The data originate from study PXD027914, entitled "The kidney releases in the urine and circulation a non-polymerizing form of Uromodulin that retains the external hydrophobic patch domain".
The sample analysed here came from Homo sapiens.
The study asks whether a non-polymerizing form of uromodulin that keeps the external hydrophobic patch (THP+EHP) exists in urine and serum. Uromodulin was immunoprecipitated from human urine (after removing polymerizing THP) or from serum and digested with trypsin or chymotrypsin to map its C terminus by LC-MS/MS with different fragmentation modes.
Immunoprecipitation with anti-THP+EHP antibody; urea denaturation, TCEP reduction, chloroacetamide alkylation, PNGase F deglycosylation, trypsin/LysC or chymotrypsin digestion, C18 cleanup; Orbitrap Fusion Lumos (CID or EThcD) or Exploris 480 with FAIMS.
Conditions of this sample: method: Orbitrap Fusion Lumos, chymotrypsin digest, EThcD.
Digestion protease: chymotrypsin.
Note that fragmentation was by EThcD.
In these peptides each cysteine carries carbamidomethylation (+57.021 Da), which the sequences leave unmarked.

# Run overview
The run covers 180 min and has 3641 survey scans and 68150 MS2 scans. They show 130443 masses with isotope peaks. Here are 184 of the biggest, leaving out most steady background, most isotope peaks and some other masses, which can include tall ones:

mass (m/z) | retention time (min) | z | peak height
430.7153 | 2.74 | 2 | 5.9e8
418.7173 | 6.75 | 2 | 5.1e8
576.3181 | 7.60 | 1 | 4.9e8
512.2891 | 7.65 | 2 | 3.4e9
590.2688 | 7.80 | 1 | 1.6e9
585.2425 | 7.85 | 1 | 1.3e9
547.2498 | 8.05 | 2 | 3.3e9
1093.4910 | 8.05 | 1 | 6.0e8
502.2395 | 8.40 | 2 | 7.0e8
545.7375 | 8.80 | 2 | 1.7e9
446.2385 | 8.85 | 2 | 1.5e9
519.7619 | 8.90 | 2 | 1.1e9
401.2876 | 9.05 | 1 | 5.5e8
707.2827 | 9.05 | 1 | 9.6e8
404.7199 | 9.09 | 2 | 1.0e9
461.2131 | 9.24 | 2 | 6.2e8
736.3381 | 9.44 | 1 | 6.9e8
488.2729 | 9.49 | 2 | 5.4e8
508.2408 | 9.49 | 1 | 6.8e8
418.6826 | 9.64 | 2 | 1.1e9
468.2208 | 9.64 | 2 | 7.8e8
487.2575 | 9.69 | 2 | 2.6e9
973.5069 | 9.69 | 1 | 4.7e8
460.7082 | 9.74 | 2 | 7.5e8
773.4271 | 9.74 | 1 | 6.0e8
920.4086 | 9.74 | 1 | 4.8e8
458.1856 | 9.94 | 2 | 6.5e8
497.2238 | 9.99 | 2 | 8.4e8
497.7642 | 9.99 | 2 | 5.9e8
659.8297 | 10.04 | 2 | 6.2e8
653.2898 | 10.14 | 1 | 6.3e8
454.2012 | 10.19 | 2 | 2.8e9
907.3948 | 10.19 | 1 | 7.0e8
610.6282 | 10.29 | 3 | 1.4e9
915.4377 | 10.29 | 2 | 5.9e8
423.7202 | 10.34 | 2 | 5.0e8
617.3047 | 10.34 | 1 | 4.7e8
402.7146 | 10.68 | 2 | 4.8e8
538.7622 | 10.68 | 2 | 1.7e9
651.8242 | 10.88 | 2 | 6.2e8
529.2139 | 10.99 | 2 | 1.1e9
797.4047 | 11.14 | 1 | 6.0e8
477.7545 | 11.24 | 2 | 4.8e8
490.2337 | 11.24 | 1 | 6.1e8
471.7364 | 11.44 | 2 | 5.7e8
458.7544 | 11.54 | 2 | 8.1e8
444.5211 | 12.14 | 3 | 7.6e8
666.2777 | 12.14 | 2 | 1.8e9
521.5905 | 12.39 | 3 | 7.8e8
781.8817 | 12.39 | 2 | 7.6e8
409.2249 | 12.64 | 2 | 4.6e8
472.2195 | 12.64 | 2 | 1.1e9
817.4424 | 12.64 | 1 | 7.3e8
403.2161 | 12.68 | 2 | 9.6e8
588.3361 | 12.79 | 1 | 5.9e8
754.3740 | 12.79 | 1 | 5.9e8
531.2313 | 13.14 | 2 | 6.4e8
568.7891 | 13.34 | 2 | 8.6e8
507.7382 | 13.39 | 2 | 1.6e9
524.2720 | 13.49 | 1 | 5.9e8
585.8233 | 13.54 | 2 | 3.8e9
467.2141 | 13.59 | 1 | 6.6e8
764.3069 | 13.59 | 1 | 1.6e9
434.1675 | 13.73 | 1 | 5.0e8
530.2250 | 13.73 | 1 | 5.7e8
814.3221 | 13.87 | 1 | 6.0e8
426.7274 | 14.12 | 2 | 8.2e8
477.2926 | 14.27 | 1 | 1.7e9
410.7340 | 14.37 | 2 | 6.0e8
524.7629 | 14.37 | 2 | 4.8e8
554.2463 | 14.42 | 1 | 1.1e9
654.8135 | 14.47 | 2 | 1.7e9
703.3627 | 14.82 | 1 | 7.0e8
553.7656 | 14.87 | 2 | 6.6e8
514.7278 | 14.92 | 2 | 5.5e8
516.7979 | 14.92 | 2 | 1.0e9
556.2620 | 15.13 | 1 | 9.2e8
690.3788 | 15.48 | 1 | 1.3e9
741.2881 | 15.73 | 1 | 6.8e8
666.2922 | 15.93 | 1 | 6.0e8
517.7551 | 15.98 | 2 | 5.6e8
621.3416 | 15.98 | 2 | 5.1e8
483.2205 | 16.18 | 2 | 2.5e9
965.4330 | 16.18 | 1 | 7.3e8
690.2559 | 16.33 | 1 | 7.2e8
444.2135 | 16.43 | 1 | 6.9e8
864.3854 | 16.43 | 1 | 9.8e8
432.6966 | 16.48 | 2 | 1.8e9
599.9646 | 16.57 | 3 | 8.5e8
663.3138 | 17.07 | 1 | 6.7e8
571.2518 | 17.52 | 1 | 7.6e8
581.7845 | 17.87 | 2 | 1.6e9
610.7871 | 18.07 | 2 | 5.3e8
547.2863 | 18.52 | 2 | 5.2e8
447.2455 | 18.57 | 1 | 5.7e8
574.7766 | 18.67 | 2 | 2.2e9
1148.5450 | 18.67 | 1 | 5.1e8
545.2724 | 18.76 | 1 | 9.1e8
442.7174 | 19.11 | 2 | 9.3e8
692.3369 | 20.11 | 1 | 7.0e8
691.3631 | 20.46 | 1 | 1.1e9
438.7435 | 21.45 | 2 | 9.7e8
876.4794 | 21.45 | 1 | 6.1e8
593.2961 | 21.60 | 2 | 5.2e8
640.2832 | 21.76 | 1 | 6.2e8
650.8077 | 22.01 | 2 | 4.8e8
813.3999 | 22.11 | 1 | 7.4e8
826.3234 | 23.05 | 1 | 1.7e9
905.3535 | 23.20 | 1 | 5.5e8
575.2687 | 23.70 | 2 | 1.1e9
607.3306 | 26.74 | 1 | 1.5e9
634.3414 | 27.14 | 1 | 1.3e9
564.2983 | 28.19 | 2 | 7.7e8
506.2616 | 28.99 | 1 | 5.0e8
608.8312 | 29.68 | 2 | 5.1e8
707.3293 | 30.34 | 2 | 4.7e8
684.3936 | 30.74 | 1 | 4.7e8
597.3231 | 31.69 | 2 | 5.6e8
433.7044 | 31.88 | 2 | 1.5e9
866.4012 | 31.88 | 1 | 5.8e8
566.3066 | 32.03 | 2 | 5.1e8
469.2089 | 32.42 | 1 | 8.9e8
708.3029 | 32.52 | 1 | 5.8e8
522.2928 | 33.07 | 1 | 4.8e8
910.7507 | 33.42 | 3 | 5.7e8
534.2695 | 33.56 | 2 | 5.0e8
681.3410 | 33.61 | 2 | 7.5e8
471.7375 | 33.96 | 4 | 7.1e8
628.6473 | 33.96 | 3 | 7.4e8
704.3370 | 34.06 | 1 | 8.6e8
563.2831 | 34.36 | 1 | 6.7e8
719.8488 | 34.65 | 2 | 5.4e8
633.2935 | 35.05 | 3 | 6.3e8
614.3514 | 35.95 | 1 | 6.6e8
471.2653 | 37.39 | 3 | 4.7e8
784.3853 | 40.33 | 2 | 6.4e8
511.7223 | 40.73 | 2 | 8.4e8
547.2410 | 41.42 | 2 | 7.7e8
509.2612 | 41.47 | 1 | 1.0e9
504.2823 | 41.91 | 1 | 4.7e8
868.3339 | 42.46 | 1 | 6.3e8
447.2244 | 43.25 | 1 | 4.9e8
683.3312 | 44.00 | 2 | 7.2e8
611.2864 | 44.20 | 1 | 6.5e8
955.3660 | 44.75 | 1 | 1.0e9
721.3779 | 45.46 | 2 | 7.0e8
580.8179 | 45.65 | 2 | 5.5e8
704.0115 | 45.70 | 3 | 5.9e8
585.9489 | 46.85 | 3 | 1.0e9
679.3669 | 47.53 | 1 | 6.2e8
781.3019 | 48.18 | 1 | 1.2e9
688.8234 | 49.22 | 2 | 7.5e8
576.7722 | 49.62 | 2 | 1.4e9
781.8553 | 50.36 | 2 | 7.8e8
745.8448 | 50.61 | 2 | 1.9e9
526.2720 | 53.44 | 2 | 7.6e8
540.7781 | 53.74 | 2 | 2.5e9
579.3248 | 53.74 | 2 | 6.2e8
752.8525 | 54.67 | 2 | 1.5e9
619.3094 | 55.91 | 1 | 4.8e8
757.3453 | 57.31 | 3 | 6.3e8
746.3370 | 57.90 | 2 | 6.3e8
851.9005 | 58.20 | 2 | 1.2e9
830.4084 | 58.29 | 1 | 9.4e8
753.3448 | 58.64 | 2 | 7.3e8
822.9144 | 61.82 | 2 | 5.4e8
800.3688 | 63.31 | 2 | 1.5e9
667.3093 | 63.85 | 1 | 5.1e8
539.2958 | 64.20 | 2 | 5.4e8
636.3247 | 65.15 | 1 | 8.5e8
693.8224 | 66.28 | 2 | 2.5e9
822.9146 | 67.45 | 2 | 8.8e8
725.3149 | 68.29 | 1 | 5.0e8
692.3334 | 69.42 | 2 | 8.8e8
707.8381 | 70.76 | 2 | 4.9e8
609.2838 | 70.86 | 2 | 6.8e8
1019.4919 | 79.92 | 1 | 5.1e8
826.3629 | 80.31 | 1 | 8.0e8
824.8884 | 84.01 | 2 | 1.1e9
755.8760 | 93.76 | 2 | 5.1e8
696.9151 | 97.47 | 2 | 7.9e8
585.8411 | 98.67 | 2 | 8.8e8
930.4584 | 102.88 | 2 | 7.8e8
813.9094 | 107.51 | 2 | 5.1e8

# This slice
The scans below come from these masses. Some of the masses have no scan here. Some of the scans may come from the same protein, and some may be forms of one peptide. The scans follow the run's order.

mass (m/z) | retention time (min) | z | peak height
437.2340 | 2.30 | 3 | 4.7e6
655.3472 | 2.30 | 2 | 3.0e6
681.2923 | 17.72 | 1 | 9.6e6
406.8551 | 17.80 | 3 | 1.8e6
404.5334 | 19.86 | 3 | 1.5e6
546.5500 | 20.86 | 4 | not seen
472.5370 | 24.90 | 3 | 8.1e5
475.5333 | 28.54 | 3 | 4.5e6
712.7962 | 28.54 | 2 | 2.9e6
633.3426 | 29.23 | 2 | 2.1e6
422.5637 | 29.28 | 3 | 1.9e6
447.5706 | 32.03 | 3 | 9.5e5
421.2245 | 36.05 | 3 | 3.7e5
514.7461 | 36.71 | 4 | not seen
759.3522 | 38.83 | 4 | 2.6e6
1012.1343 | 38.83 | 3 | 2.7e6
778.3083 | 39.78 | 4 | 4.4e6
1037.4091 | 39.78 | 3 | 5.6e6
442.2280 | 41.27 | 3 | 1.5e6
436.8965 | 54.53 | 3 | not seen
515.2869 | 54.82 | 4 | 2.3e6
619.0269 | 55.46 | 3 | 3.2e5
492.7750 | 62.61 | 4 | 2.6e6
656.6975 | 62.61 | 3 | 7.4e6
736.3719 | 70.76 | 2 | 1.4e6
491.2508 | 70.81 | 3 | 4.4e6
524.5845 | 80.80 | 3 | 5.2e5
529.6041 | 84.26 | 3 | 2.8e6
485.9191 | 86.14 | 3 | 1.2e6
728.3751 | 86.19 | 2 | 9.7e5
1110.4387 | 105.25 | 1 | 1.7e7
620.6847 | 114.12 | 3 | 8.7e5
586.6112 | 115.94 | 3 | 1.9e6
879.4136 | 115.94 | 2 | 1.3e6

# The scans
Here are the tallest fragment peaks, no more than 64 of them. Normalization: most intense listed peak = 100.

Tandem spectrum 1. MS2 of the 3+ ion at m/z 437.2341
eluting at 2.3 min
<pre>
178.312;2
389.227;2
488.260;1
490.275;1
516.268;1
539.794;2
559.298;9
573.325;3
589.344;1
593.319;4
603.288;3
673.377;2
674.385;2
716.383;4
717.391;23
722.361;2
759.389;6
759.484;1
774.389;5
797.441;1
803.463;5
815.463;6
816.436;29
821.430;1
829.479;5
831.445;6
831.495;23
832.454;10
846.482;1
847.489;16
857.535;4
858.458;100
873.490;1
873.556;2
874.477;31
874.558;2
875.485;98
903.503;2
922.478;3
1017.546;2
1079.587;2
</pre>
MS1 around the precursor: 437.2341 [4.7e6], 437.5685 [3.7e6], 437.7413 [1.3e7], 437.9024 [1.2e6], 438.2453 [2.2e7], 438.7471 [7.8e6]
Candidate peptides:
  NTRTVEKGNKY (good)
Source protein: Low-density lipoprotein receptor-related protein 2 (LRP2, P98164)
Assigned peaks: 593.319 [z5], 722.361 [z6], 821.430 [z7], 922.478 [z8], 539.794 [z9 2+], 389.227 [c3], 490.275 [c4], 589.344 [c5], 846.482 [c7], 903.503 [c8], 1017.546 [c9], 573.325 [c10 2+], 1079.587 [z9+H]

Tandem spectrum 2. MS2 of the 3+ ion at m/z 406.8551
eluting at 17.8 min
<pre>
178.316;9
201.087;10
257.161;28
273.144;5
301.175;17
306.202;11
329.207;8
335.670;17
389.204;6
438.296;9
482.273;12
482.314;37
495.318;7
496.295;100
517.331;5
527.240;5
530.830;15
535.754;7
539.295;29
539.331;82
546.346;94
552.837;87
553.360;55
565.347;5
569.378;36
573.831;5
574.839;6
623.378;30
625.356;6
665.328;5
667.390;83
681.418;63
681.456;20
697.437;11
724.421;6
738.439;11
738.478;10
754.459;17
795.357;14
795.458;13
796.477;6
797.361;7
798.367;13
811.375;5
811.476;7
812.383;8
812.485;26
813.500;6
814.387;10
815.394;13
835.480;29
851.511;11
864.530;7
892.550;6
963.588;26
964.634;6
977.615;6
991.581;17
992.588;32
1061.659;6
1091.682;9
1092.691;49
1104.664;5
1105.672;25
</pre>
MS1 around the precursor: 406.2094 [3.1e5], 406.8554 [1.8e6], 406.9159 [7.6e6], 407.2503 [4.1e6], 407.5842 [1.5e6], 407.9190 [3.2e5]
Candidate peptides:
  SHRTDNDGLGF (tentative)
Source protein: Low-density lipoprotein receptor-related protein 2 (LRP2, P98164), if the peptide is right
Assigned peaks: 527.240 [b10 2+], 535.754 [c10 2+]

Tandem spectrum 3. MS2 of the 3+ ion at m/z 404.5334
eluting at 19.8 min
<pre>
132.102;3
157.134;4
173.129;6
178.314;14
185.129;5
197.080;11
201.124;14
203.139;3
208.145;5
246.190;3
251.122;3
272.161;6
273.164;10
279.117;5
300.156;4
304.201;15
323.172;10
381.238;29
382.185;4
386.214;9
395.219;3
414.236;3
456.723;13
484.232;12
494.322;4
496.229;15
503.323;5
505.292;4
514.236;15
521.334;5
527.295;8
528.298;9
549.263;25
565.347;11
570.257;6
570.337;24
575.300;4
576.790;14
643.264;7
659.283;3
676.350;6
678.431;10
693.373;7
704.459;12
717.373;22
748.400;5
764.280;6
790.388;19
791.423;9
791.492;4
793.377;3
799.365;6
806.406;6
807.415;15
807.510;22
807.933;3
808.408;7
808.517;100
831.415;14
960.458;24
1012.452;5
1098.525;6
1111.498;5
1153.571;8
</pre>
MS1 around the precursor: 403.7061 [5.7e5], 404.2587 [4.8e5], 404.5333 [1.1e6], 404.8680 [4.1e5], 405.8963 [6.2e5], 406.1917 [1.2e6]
Candidate peptides:
  ALDPRM[Oxidation]NEHL (firm)
Source protein: Low-density lipoprotein receptor-related protein 2 (LRP2, P98164)
Assigned peaks: 132.102 [y1], 659.283 [y5], 456.723 [y7 2+], 514.236 [y8 2+], 382.185 [z3], 496.229 [z4], 643.264 [z5], 799.365 [z6], 185.129 [b2], 300.156 [b3], 414.236 [c4], 570.337 [c5], 717.373 [c6], 831.415 [c7], 960.458 [c8], 549.263 [c9 2+], 1012.452 [z8+H], 157.134 [a2], 272.161 [a3]

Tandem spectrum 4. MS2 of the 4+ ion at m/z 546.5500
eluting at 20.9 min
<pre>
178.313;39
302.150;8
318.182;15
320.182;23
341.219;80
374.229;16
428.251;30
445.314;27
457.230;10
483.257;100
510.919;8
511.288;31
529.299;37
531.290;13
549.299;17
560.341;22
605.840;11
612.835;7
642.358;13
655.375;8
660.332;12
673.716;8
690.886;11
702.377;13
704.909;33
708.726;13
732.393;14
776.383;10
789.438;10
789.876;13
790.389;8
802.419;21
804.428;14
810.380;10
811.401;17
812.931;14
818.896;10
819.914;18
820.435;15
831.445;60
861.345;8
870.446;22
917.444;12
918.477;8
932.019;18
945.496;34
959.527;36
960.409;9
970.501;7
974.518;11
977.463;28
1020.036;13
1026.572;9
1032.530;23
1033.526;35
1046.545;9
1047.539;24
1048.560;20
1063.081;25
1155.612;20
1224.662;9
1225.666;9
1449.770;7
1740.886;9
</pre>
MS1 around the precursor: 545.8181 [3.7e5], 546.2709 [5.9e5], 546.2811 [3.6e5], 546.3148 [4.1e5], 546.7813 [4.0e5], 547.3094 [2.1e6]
Candidate peptides:
  KVTVDM[Oxidation]PRHIVVDPKNRY (firm)
Source protein: Low-density lipoprotein receptor-related protein 2 (LRP2, P98164)
Assigned peaks: 776.383 [z6], 974.518 [z8], 1224.662 [z10], 612.835 [z10 2+], 690.886 [z11 2+], 812.931 [z13 2+], 870.446 [z14 2+], 970.501 [z16 2+], 1020.036 [z17 2+], 445.314 [c4], 560.341 [c5], 804.428 [c7], 549.299 [c9 2+], 605.840 [c10 2+], 655.375 [c11 2+], 704.909 [c12 2+], 932.019 [c16 2+], 673.716 [c17 3+], 1225.666 [z10+H], 1740.886 [z14+H], 959.527 [c8-H]

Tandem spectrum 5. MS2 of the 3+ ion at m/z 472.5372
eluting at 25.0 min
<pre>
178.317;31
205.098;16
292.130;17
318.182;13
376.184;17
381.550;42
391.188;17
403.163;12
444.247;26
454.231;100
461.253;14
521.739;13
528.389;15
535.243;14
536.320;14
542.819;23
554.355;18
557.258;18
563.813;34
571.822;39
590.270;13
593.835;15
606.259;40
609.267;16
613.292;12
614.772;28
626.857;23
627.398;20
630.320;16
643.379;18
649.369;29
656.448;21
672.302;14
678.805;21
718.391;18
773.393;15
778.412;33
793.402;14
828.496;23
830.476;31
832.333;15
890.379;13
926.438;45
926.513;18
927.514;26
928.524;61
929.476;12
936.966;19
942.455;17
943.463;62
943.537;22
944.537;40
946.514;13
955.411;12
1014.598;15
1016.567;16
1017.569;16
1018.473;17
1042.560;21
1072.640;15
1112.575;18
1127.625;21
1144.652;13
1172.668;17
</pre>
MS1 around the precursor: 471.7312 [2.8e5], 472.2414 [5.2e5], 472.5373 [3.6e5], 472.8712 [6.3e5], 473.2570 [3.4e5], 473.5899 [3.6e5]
Candidate peptides:
  RCGSGHCIPADW (good)
Source protein: Low-density lipoprotein receptor-related protein 2 (LRP2, P98164)
Assigned peaks: 205.098 [y1], 955.411 [y8], 606.259 [b11 2+], 391.188 [c3], 535.243 [c5], 672.302 [c6], 832.333 [c7], 521.739 [c9 2+], 557.258 [c10 2+], 614.772 [c11 2+]

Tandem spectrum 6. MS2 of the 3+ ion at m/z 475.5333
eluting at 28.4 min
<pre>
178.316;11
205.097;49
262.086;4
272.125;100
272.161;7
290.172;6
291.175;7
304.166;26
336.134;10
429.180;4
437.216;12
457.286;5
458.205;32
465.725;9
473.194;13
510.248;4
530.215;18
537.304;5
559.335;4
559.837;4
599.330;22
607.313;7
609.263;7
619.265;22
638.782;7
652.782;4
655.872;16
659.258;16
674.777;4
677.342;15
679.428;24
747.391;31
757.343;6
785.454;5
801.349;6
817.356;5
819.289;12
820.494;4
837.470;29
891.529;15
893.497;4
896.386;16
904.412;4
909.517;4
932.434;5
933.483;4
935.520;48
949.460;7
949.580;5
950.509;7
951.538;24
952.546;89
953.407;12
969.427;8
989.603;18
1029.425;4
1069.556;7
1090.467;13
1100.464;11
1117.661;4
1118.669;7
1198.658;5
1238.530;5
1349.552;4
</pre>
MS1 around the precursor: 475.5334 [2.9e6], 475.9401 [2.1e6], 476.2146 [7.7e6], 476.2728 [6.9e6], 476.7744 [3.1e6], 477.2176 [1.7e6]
Candidate peptides:
  TCGHGECIPAHW (firm)
Source protein: Low-density lipoprotein receptor-related protein 2 (LRP2, P98164)
Assigned peaks: 205.097 [y1], 510.248 [y4], 969.427 [y8], 607.313 [z5], 896.386 [z7], 953.407 [z8], 1090.467 [z9], 262.086 [b2], 336.134 [c3], 473.194 [c4], 530.215 [c5], 659.258 [c6], 819.289 [c7], 1029.425 [c9], 1100.464 [c10], 619.265 [c11 2+]

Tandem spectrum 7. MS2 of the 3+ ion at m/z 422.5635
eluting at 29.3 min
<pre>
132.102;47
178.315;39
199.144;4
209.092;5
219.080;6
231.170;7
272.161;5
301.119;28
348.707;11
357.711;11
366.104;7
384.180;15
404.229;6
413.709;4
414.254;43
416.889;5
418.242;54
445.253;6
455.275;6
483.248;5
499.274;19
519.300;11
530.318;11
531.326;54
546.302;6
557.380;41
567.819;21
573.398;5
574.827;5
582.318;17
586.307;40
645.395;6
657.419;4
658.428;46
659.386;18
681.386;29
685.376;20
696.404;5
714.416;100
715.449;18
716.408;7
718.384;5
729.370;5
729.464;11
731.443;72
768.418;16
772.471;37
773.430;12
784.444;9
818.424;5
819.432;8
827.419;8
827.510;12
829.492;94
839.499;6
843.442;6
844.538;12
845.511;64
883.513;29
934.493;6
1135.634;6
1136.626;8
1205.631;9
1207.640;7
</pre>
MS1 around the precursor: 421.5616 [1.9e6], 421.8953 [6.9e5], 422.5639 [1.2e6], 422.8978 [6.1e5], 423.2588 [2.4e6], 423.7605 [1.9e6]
Candidate peptides:
  NNPRSVVVHPF (firm)
Source protein: Low-density lipoprotein receptor-related protein 2 (LRP2, P98164)
Assigned peaks: 784.444 [y7], 519.300 [y9 2+], 384.180 [z3], 483.248 [z4], 582.318 [z5], 681.386 [z6], 768.418 [z7], 586.307 [c5], 685.376 [c6], 883.513 [c8], 1136.626 [z10+H], 416.889 [precursor-NH3 3+]

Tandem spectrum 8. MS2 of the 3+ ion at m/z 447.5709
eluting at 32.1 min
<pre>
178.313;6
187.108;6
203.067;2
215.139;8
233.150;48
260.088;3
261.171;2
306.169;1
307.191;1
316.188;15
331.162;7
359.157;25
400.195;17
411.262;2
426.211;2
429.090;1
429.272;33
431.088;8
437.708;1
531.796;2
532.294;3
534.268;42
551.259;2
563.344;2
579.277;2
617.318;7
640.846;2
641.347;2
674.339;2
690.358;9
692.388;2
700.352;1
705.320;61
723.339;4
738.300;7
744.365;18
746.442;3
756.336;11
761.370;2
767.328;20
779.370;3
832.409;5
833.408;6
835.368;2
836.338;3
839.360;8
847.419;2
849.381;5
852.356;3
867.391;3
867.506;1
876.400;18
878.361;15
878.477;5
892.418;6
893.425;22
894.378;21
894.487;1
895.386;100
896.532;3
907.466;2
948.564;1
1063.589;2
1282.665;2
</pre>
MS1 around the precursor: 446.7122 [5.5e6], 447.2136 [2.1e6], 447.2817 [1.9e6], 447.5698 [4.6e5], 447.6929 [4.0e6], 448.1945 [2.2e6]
Candidate peptides:
  DFDRVEKRLY (good)
Source protein: Low-density lipoprotein receptor-related protein 2 (LRP2, P98164)
Assigned peaks: 563.344 [z4], 692.388 [z5], 531.796 [z8 2+], 551.259 [c4], 779.370 [c6], 907.466 [c7], 948.564 [z7+H], 1063.589 [z8+H]
Apparently also in the isolation window: DSGVPDRF, 2+, precursor 446.71. Ions: 203.067 [b2], 260.088 [b3], 359.157 [b4], 534.268 [y4], 690.358 [y6]

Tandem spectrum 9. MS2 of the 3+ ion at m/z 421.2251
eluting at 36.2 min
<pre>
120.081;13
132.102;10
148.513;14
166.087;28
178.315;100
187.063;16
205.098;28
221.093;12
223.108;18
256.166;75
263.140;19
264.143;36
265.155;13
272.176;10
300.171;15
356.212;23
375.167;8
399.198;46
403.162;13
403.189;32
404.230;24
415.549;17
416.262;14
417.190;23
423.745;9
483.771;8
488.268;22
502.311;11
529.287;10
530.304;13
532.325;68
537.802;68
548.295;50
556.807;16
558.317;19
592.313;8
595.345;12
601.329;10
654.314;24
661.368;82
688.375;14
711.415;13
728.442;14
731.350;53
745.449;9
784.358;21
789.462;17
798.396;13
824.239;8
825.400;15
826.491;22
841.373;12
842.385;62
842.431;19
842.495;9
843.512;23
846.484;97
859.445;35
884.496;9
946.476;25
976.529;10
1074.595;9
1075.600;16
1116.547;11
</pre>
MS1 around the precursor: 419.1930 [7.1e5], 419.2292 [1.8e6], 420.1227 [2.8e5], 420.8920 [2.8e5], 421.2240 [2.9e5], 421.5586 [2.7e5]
Candidate peptides:
  WISKEKGEVW (firm)
Source protein: Low-density lipoprotein receptor-related protein 2 (LRP2, P98164)
Assigned peaks: 205.098 [y1], 417.190 [z3], 731.350 [z6], 859.445 [z7], 946.476 [z8], 300.171 [b2], 529.287 [b9 2+], 404.230 [c3], 532.325 [c4], 661.368 [c5], 789.462 [c6], 846.484 [c7], 423.745 [c7 2+], 488.268 [c8 2+], 1074.595 [c9], 537.802 [c9 2+], 272.176 [a2], 415.549 [precursor-NH3 3+]

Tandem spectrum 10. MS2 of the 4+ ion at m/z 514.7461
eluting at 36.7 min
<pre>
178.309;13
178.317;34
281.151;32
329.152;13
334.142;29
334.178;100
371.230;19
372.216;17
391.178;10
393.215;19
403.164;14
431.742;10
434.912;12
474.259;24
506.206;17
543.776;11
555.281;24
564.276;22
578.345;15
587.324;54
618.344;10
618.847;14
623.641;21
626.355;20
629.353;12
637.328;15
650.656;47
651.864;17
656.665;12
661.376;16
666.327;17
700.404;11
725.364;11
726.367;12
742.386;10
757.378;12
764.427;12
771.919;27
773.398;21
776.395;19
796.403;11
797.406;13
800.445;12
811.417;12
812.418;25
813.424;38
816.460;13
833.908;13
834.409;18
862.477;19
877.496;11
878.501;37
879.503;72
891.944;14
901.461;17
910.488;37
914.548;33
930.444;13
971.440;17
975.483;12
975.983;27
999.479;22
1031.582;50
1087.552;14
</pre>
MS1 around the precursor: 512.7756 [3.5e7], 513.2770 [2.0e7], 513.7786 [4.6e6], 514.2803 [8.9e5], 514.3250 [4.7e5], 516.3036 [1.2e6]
Candidate peptides:
  CVNDRPPDRRCIPQSW (good)
Source protein: Low-density lipoprotein receptor-related protein 2 (LRP2, P98164)
Assigned peaks: 930.444 [z7], 543.776 [z8 2+], 776.395 [z12 2+], 833.908 [z13 2+], 391.178 [c3], 506.206 [c4], 971.440 [c8], 564.276 [c9 2+], 623.641 [c15 3+], 403.164 [y3-NH3], 1087.552 [z8+H], 834.409 [z13 2+ M+1]

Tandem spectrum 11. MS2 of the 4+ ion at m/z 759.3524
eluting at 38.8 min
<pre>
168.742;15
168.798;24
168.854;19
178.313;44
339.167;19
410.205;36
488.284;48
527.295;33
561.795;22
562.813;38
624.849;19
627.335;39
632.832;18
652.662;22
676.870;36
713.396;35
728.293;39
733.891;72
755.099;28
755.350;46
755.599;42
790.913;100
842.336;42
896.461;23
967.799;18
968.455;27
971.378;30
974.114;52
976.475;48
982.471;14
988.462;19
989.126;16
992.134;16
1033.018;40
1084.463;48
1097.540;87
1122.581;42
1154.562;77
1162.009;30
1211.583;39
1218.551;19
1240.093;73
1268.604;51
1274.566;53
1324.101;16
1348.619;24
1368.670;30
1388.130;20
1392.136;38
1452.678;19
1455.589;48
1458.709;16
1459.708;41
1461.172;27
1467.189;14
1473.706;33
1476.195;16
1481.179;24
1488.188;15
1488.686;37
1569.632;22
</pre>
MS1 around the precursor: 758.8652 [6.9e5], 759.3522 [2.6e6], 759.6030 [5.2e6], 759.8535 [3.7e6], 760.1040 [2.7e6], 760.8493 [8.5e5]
Candidate peptides:
  DKQVQPRSPAEVNNNPCLENNGGCSHL (firm)
Source protein: Low-density lipoprotein receptor-related protein 2 (LRP2, P98164)
Assigned peaks: 1218.551 [y22 2+], 728.293 [z7], 842.336 [z8], 971.378 [z9], 1084.463 [z10], 1455.589 [z13], 1569.632 [z14], 1162.009 [z21 2+], 1274.566 [z23 2+], 1324.101 [z24 2+], 1388.130 [z25 2+], 968.455 [z26 3+], 488.284 [c4], 713.396 [c6], 527.295 [c9 2+], 562.813 [c10 2+], 627.335 [c11 2+], 676.870 [c12 2+], 733.891 [c13 2+], 790.913 [c14 2+], 896.461 [c16 2+], 976.475 [c17 2+], 1033.018 [c18 2+], 1097.540 [c19 2+], 1154.562 [c20 2+], 1211.583 [c21 2+], 1240.093 [c22 2+], 1268.604 [c23 2+], 1348.619 [c24 2+], 1392.136 [c25 2+], 974.114 [c26 3+], 755.099 [precursor-NH3 4+], 755.350 [precursor-NH3 4+ M+1], 755.599 [precursor-NH3 4+ M+2]

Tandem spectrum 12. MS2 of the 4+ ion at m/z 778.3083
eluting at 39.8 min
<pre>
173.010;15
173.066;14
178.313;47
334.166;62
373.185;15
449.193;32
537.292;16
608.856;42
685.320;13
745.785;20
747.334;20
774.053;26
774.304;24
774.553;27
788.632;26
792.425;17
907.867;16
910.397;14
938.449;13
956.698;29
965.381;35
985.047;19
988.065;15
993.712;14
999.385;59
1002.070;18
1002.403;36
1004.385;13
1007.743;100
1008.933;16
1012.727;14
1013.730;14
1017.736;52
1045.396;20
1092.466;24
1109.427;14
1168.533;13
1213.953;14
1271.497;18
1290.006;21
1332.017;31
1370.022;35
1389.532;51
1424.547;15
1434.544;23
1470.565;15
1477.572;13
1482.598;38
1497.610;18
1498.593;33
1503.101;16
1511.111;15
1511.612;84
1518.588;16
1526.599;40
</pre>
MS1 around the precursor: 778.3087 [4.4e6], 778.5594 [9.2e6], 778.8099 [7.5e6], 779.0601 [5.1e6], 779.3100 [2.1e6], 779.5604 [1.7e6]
Candidate peptides:
  RCDHVRDCPDGADENDCQYPTCEQL (firm)
Source protein: Low-density lipoprotein receptor-related protein 2 (LRP2, P98164)
Assigned peaks: 747.334 [y6], 910.397 [y7], 1271.497 [y21 2+], 373.185 [z3], 1213.953 [z20 2+], 1332.017 [z22 2+], 1389.532 [z23 2+], 788.632 [b19 3+], 993.712 [b24 3+], 334.166 [c2], 449.193 [c3], 685.320 [c5], 907.867 [c15 2+], 965.381 [c16 2+], 1045.396 [c17 2+], 1109.427 [c18 2+], 1290.006 [c21 2+], 1370.022 [c22 2+], 1434.544 [c23 2+], 956.698 [c23 3+], 999.385 [c24 3+], 774.053 [precursor-NH3 4+], 774.304 [precursor-NH3 4+ M+1], 774.553 [precursor-NH3 4+ M+2]

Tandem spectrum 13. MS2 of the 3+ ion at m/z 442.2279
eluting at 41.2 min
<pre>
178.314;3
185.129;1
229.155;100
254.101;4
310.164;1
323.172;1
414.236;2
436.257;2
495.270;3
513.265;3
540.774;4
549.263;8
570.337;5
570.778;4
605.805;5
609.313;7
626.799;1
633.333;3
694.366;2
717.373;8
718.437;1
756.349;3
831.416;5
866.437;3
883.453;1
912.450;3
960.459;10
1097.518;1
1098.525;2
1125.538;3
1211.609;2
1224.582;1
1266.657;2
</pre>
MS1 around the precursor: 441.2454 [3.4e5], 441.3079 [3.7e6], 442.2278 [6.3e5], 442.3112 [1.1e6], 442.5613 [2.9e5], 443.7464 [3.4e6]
Against scan 3, this peptide measures about 113.08 Da heavier. Shared peaks include scan 3's b2, c4, c5, c6, c7, c8 and c9 2+. Moved by the same mass, divided by the ion's charge: scan 3's y7 2+ to 513.265 (y8 2+ here), y8 2+ to 570.778 (y9 2+ here), z3 to 495.270 (z4 here), z4 to 609.313 (z5 here), z5 to 756.349 (z6 here).
Candidate peptides:
  ALDPRM[Oxidation]NEHLL (firm)
Source protein: Low-density lipoprotein receptor-related protein 2 (LRP2, P98164)
Assigned peaks: 513.265 [y8 2+], 570.778 [y9 2+], 495.270 [z4], 609.313 [z5], 756.349 [z6], 912.450 [z7], 185.129 [b2], 414.236 [c4], 570.337 [c5], 717.373 [c6], 831.416 [c7], 960.459 [c8], 1097.518 [c9], 549.263 [c9 2+], 605.805 [c10 2+], 1125.538 [z9+H]

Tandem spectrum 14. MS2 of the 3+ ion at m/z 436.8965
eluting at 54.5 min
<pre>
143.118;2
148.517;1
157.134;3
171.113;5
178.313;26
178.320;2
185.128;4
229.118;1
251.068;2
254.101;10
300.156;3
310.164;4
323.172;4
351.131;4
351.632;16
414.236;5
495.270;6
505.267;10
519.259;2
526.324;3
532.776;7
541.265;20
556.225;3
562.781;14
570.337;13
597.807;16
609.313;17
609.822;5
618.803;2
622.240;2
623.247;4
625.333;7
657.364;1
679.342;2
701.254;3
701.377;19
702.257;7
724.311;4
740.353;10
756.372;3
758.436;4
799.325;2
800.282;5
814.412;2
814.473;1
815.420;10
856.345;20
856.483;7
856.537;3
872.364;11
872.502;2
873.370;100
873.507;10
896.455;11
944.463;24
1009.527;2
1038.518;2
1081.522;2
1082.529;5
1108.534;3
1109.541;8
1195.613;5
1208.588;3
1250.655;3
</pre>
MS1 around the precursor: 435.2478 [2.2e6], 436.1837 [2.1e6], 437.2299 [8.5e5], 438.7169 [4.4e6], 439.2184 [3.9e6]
Against scan 13, this peptide measures about 15.99 Da lighter. Shared peaks include that scan's b2, c4, c5, z4 and z5. Shifted by that mass, divided by the ion's charge: that scan's c6 to 701.377, c7 to 815.420, c8 to 944.463, c9 to 1081.522, c9 2+ to 541.265.
Candidate peptides:
  ALDPRMNEHLL (firm)
Source protein: Low-density lipoprotein receptor-related protein 2 (LRP2, P98164)
Assigned peaks: 625.333 [y5], 756.372 [y6], 1009.527 [y8], 505.267 [y8 2+], 562.781 [y9 2+], 495.270 [z4], 609.313 [z5], 740.353 [z6], 896.455 [z7], 1108.534 [z9], 185.128 [b2], 300.156 [b3], 414.236 [c4], 570.337 [c5], 701.377 [c6], 815.420 [c7], 944.463 [c8], 1081.522 [c9], 541.265 [c9 2+], 597.807 [c10 2+], 1109.541 [z9+H], 814.412 [c7-H], 157.134 [a2]

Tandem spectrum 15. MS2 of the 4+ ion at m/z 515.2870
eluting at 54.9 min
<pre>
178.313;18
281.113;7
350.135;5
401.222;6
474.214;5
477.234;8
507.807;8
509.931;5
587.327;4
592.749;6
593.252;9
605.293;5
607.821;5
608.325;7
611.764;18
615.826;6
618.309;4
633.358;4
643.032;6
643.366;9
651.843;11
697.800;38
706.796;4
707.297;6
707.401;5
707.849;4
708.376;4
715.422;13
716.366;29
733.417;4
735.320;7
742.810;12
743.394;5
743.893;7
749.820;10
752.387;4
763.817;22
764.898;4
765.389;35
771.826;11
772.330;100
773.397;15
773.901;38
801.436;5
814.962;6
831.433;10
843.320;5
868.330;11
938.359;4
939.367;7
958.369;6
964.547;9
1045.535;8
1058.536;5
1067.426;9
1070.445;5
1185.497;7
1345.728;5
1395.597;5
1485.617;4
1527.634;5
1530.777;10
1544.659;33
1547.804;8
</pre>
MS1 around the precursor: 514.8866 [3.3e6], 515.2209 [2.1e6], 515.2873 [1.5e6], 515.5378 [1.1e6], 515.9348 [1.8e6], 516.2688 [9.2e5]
Candidate peptides:
  DGIQRKTVVHGGSLIPHPF (good)
Source protein: Low-density lipoprotein receptor-related protein 2 (LRP2, P98164)
Assigned peaks: 707.401 [z6], 1045.535 [z10], 814.962 [z15 2+], 643.032 [z18 3+], 587.327 [c5], 715.422 [c6], 507.807 [c9 2+], 633.358 [c12 2+], 733.417 [c14 2+], 1345.728 [z13+H], 643.366 [z18 3+ M+1]

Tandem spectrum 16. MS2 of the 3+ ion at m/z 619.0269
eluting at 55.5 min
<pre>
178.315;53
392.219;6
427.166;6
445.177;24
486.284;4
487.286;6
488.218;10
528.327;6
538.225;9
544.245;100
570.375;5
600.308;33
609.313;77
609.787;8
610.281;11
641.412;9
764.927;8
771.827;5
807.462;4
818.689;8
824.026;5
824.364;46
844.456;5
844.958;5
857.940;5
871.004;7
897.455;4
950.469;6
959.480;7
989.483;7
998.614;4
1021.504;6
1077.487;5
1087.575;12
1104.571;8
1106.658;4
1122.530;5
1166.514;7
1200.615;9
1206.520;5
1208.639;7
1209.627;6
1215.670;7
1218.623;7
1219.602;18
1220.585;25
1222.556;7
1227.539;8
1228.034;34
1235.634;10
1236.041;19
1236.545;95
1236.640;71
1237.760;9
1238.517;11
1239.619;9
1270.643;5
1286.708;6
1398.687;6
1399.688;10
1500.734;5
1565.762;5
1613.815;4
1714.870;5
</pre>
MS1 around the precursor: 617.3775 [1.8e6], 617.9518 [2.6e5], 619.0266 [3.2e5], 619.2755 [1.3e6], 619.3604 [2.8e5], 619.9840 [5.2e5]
Candidate peptides: no peptide assigned

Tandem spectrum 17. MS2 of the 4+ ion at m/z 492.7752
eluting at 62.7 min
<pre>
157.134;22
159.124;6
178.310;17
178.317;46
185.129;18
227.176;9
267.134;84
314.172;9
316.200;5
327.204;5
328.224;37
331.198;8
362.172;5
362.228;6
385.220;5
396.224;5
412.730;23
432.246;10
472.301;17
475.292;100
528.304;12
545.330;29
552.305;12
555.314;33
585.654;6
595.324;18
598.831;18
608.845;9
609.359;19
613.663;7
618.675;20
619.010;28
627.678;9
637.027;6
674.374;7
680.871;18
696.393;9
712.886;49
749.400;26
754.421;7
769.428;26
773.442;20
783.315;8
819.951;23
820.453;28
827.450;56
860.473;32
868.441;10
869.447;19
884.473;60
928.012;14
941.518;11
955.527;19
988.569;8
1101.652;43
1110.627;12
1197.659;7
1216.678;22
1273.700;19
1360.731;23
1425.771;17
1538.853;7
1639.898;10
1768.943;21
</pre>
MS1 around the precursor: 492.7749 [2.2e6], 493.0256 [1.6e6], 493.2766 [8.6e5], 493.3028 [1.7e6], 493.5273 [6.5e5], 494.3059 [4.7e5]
Candidate peptides:
  ALETIEVSKIDGSHRTVL (firm)
Source protein: Low-density lipoprotein receptor-related protein 2 (LRP2, P98164)
Assigned peaks: 769.428 [y7], 385.220 [y7 2+], 552.305 [y15 3+], 595.324 [y16 3+], 316.200 [z3], 472.301 [z4], 609.359 [z5], 696.393 [z6], 868.441 [z8], 555.314 [z10 2+], 598.831 [z11 2+], 712.886 [z13 2+], 819.951 [z15 2+], 627.678 [z17 3+], 185.129 [b2], 314.172 [b3], 528.304 [b5], 331.198 [c3], 432.246 [c4], 545.330 [c5], 674.374 [c6], 773.442 [c7], 860.473 [c8], 988.569 [c9], 1101.652 [c10], 1216.678 [c11], 608.845 [c11 2+], 1273.700 [c12], 1360.731 [c13], 680.871 [c13 2+], 749.400 [c14 2+], 827.450 [c15 2+], 585.654 [c16 3+], 618.675 [c17 3+], 754.421 [z7+H], 869.447 [z8+H], 1110.627 [z10+H], 1197.659 [z11+H], 1425.771 [z13+H], 1538.853 [z14+H], 1639.898 [z15+H], 1768.943 [z16+H], 157.134 [a2], 619.010 [c17 3+ M+1], 820.453 [z15 2+ M+1]

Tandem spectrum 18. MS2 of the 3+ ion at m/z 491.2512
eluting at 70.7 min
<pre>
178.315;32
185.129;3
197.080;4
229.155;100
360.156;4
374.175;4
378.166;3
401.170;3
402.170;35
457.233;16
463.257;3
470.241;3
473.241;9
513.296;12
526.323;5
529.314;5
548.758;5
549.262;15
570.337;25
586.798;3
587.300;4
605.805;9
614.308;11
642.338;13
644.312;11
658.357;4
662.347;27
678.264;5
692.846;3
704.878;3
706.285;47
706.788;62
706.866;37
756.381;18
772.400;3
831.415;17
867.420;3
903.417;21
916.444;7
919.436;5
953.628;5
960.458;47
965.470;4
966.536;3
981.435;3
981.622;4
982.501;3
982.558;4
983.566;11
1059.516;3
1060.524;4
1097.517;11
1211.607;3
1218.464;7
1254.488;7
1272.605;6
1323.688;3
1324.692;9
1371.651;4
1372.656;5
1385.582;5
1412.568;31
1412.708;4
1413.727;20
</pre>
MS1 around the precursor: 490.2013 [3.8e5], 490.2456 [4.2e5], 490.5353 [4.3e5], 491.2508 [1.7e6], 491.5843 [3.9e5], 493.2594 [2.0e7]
Against scan 13, this peptide measures about 147.07 Da heavier. Shared peaks include scan 13's b2, c5, c7, c8, c9, c9 2+ and c10 2+. Moved by the same mass, divided by the ion's charge: that scan's y8 2+ to 586.798 (y9 2+ here), y9 2+ to 644.312 (y10 2+ here), z4 to 642.338 (z5 here), z5 to 756.381 (z6 here), z6 to 903.417 (z7 here).
Candidate peptides:
  ALDPRM[Oxidation]NEHLLF (firm)
Source protein: Low-density lipoprotein receptor-related protein 2 (LRP2, P98164)
Assigned peaks: 529.314 [y4], 658.357 [y5], 772.400 [y6], 919.436 [y7], 586.798 [y9 2+], 644.312 [y10 2+], 513.296 [z4], 642.338 [z5], 756.381 [z6], 903.417 [z7], 1059.516 [z8], 692.846 [z11 2+], 185.129 [b2], 570.337 [c5], 831.415 [c7], 960.458 [c8], 1097.517 [c9], 549.262 [c9 2+], 605.805 [c10 2+], 1323.688 [c11], 662.347 [c11 2+], 1060.524 [z8+H], 1272.605 [z10+H], 587.300 [y9 2+ M+1]

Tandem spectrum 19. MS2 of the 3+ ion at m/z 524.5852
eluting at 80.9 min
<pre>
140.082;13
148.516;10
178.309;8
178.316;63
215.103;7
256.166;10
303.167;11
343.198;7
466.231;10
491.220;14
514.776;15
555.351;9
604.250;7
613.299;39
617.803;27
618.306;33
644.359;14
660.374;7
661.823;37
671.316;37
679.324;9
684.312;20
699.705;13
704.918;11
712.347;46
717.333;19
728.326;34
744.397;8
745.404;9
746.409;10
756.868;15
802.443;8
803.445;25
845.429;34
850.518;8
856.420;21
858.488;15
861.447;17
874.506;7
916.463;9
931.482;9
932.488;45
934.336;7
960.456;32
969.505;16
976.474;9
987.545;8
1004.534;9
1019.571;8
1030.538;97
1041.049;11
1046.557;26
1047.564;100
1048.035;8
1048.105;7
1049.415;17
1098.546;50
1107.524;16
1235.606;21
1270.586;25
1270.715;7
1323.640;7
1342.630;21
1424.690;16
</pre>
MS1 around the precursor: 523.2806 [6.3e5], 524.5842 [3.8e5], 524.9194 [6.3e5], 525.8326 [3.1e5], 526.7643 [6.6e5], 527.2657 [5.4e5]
Candidate peptides:
  VDAYFDKIEHSTF (firm)
Source protein: Low-density lipoprotein receptor-related protein 2 (LRP2, P98164)
Assigned peaks: 861.447 [y7], 976.474 [y8], 679.324 [y11 2+], 604.250 [z5], 717.333 [z6], 845.429 [z7], 960.456 [z8], 1107.524 [z9], 1270.586 [z10], 671.316 [z11 2+], 215.103 [b2], 303.167 [c3], 466.231 [c4], 613.299 [c5], 728.326 [c6], 856.420 [c7], 969.505 [c8], 1098.546 [c9], 1235.606 [c10], 618.306 [c10 2+], 661.823 [c11 2+], 712.347 [c12 2+], 1342.630 [z11+H]

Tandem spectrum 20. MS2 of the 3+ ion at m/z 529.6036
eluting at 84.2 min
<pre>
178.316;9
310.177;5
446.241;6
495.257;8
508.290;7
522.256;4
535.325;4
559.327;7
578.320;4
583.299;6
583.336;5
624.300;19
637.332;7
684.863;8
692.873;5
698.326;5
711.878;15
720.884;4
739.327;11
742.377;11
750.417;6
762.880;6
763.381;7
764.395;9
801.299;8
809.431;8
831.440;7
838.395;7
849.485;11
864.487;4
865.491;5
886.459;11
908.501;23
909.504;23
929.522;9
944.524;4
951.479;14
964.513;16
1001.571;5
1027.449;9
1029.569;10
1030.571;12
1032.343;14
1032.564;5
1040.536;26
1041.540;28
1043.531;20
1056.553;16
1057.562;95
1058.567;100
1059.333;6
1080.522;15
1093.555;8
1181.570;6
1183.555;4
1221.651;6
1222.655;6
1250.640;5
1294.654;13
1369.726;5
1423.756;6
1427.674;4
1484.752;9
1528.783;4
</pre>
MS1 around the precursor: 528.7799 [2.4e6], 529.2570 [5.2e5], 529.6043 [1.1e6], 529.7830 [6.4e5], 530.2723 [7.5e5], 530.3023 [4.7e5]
Candidate peptides:
  SDFKEDVIETIKY (firm)
Source protein: Low-density lipoprotein receptor-related protein 2 (LRP2, P98164)
Assigned peaks: 310.177 [y2], 692.873 [y11 2+], 508.290 [z4], 637.332 [z5], 750.417 [z6], 849.485 [z7], 964.513 [z8], 1093.555 [z9], 1221.651 [z10], 684.863 [z11 2+], 742.377 [z12 2+], 495.257 [c4], 624.300 [c5], 739.327 [c6], 838.395 [c7], 951.479 [c8], 1080.522 [c9], 1181.570 [c10], 1294.654 [c11], 711.878 [c12 2+], 1222.655 [z10+H], 1369.726 [z11+H], 1484.752 [z12+H]

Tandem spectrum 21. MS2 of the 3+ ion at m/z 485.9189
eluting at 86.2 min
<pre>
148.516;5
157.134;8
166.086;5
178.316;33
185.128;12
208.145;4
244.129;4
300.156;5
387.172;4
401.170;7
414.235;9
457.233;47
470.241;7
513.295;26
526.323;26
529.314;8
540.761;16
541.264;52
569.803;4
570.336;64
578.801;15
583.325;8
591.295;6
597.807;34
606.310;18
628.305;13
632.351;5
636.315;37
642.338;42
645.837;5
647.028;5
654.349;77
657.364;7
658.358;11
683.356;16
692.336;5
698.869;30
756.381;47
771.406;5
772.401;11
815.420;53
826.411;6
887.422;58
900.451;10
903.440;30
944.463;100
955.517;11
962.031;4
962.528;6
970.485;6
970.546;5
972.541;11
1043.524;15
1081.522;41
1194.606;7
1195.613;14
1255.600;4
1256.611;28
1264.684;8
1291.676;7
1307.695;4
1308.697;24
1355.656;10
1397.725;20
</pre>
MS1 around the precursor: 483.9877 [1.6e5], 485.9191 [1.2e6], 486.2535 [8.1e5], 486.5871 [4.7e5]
Against scan 18, this peptide measures about 16.00 Da lighter. The peaks in common include scan 18's b2, c5, y4, y5, y6, z4, z5 and z6. Shifted by that mass, divided by the ion's charge: that scan's c7 to 815.420, c8 to 944.463, c9 to 1081.522, c9 2+ to 541.264, c10 2+ to 597.807.
Candidate peptides:
  ALDPRMNEHLLF (firm)
Source protein: Low-density lipoprotein receptor-related protein 2 (LRP2, P98164)
Assigned peaks: 166.086 [y1], 529.314 [y4], 658.358 [y5], 772.401 [y6], 903.440 [y7], 578.801 [y9 2+], 636.315 [y10 2+], 513.295 [z4], 642.338 [z5], 756.381 [z6], 887.422 [z7], 1043.524 [z8], 1255.600 [z10], 628.305 [z10 2+], 185.128 [b2], 300.156 [b3], 645.837 [b11 2+], 414.235 [c4], 570.336 [c5], 815.420 [c7], 944.463 [c8], 1081.522 [c9], 541.264 [c9 2+], 1194.606 [c10], 597.807 [c10 2+], 1307.695 [c11], 654.349 [c11 2+], 1256.611 [z10+H], 157.134 [a2]

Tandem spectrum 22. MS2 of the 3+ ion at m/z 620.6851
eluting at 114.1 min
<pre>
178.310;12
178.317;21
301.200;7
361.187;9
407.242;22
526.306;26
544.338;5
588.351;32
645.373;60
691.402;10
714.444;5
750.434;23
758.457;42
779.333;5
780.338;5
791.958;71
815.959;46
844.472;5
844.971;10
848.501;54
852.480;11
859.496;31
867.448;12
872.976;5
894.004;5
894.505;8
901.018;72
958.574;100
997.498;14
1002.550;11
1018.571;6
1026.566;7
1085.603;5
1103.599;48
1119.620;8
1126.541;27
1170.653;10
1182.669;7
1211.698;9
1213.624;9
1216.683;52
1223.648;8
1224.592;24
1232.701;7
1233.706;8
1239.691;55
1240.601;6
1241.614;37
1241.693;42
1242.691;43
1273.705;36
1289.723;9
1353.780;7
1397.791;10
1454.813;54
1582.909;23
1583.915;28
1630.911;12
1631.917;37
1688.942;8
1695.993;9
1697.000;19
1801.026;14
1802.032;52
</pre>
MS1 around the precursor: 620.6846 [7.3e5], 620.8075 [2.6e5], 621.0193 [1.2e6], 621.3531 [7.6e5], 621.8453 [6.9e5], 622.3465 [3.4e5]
Candidate peptides:
  GVGFPIGITVDPARGKLY (firm)
Source protein: Low-density lipoprotein receptor-related protein 2 (LRP2, P98164)
Assigned peaks: 1018.571 [y9], 1119.620 [y10], 1232.701 [y11], 1289.723 [y12], 750.434 [y14 2+], 852.480 [y16 2+], 407.242 [z3], 691.402 [z6], 1002.550 [z9], 1103.599 [z10], 1216.683 [z11], 1273.705 [z12], 1630.911 [z15], 815.959 [z15 2+], 844.472 [z16 2+], 894.004 [z17 2+], 361.187 [b4], 588.351 [c6], 645.373 [c7], 758.457 [c8], 958.574 [c10], 1170.653 [c12], 1241.693 [c13], 1397.791 [c14], 1454.813 [c15], 1582.909 [c16], 791.958 [c16 2+], 1695.993 [c17], 848.501 [c17 2+], 1631.917 [z15+H], 1688.942 [z16+H], 844.971 [z16 2+ M+1], 894.505 [z17 2+ M+1], 1233.706 [y11 M+1], 1242.691 [c13 M+1], 1583.915 [c16 M+1], 1697.000 [c17 M+1]

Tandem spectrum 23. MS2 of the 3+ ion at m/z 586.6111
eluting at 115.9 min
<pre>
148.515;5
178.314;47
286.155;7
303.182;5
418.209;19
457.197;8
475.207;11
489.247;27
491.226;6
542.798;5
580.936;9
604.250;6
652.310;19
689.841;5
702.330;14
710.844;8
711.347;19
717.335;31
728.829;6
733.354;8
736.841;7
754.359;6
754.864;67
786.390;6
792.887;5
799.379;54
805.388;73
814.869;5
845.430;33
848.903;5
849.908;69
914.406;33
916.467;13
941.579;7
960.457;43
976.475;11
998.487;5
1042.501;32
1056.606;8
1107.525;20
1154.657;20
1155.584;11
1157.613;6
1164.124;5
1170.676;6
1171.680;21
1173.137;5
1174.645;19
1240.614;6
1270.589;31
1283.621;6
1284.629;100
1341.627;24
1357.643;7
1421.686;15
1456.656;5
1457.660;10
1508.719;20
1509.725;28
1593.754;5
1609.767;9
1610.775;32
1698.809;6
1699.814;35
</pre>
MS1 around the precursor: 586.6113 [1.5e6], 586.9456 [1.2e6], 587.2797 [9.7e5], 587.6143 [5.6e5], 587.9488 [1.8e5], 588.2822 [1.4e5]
Compared with scan 19, the neutral mass is about 186.08 Da heavier. The peaks in common include that scan's y8, z5, z6, z7, z8, z9 and z10. Moved by the same mass: scan 19's c3 to 489.247 (c4 here), c4 to 652.310 (c5 here), c5 to 799.379 (c6 here), c6 to 914.406 (c7 here), c7 to 1042.501 (c8 here).
Candidate peptides:
  WVDAYFDKIEHSTF (firm)
Source protein: Low-density lipoprotein receptor-related protein 2 (LRP2, P98164)
Assigned peaks: 491.226 [y4], 733.354 [y6], 976.475 [y8], 1357.643 [y11], 736.841 [y12 2+], 475.207 [z4], 604.250 [z5], 717.335 [z6], 845.430 [z7], 960.457 [z8], 1107.525 [z9], 1270.589 [z10], 1341.627 [z11], 1456.656 [z12], 728.829 [z12 2+], 286.155 [b2], 303.182 [c2], 418.209 [c3], 489.247 [c4], 652.310 [c5], 799.379 [c6], 914.406 [c7], 1042.501 [c8], 1155.584 [c9], 1284.629 [c10], 1421.686 [c11], 711.347 [c11 2+], 1508.719 [c12], 754.864 [c12 2+], 1609.767 [c13], 805.388 [c13 2+], 1457.660 [z12+H], 1283.621 [c10-H], 580.936 [precursor-NH3 3+], 1509.725 [c12 M+1]

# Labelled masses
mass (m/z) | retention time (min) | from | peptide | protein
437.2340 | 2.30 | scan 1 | NTRTVEKGNKY | LRP2
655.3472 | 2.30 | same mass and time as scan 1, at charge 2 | NTRTVEKGNKY | LRP2
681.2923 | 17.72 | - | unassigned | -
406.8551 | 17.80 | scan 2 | SHRTDNDGLGF (uncertain) | LRP2, if the peptide is right
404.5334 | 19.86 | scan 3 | ALDPRM[Oxidation]NEHL | LRP2
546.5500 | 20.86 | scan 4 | KVTVDM[Oxidation]PRHIVVDPKNRY | LRP2
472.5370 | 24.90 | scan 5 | RCGSGHCIPADW | LRP2
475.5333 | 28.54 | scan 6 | TCGHGECIPAHW | LRP2
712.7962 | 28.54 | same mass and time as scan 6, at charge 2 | TCGHGECIPAHW | LRP2
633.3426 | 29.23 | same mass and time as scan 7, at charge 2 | NNPRSVVVHPF | LRP2
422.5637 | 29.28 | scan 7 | NNPRSVVVHPF | LRP2
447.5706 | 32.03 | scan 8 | DFDRVEKRLY | LRP2
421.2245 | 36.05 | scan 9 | WISKEKGEVW | LRP2
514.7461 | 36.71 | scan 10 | CVNDRPPDRRCIPQSW | LRP2
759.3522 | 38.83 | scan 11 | DKQVQPRSPAEVNNNPCLENNGGCSHL | LRP2
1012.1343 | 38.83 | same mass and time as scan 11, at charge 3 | DKQVQPRSPAEVNNNPCLENNGGCSHL | LRP2
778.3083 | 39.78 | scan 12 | RCDHVRDCPDGADENDCQYPTCEQL | LRP2
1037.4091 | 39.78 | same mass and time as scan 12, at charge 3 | RCDHVRDCPDGADENDCQYPTCEQL | LRP2
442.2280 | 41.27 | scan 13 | ALDPRM[Oxidation]NEHLL | LRP2
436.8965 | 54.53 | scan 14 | ALDPRMNEHLL | LRP2
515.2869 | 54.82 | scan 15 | DGIQRKTVVHGGSLIPHPF | LRP2
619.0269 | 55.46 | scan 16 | unassigned | -
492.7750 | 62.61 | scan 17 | ALETIEVSKIDGSHRTVL | LRP2
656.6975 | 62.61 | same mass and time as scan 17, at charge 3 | ALETIEVSKIDGSHRTVL | LRP2
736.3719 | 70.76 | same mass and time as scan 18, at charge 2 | ALDPRM[Oxidation]NEHLLF | LRP2
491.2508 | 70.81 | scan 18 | ALDPRM[Oxidation]NEHLLF | LRP2
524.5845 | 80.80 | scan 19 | VDAYFDKIEHSTF | LRP2
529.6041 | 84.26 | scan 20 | SDFKEDVIETIKY | LRP2
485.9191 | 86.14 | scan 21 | ALDPRMNEHLLF | LRP2
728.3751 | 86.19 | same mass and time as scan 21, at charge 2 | ALDPRMNEHLLF | LRP2
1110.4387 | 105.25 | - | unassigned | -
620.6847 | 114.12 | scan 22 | GVGFPIGITVDPARGKLY | LRP2
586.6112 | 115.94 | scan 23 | WVDAYFDKIEHSTF | LRP2
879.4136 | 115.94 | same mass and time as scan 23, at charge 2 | WVDAYFDKIEHSTF | LRP2

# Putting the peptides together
- Scans 1, 3, 4, 5, 6, 7, 8, 9, 10, 11, 12, 13, 14, 15, 17, 18, 19, 20, 21, 22 and 23: 19 peptides of Low-density lipoprotein receptor-related protein 2 (LRP2, P98164). These scans cover residues 34-45, 126-150, 587-605, 826-836, 886-899, 1073-1084, 1529-1546, 1558-1569, 1869-1886, 2186-2203, 2330-2356, 2955-2970, 3233-3242, 3426-3436, 4247-4259 and 4286-4295 of its 4655 residues. Scan 2 may belong here too.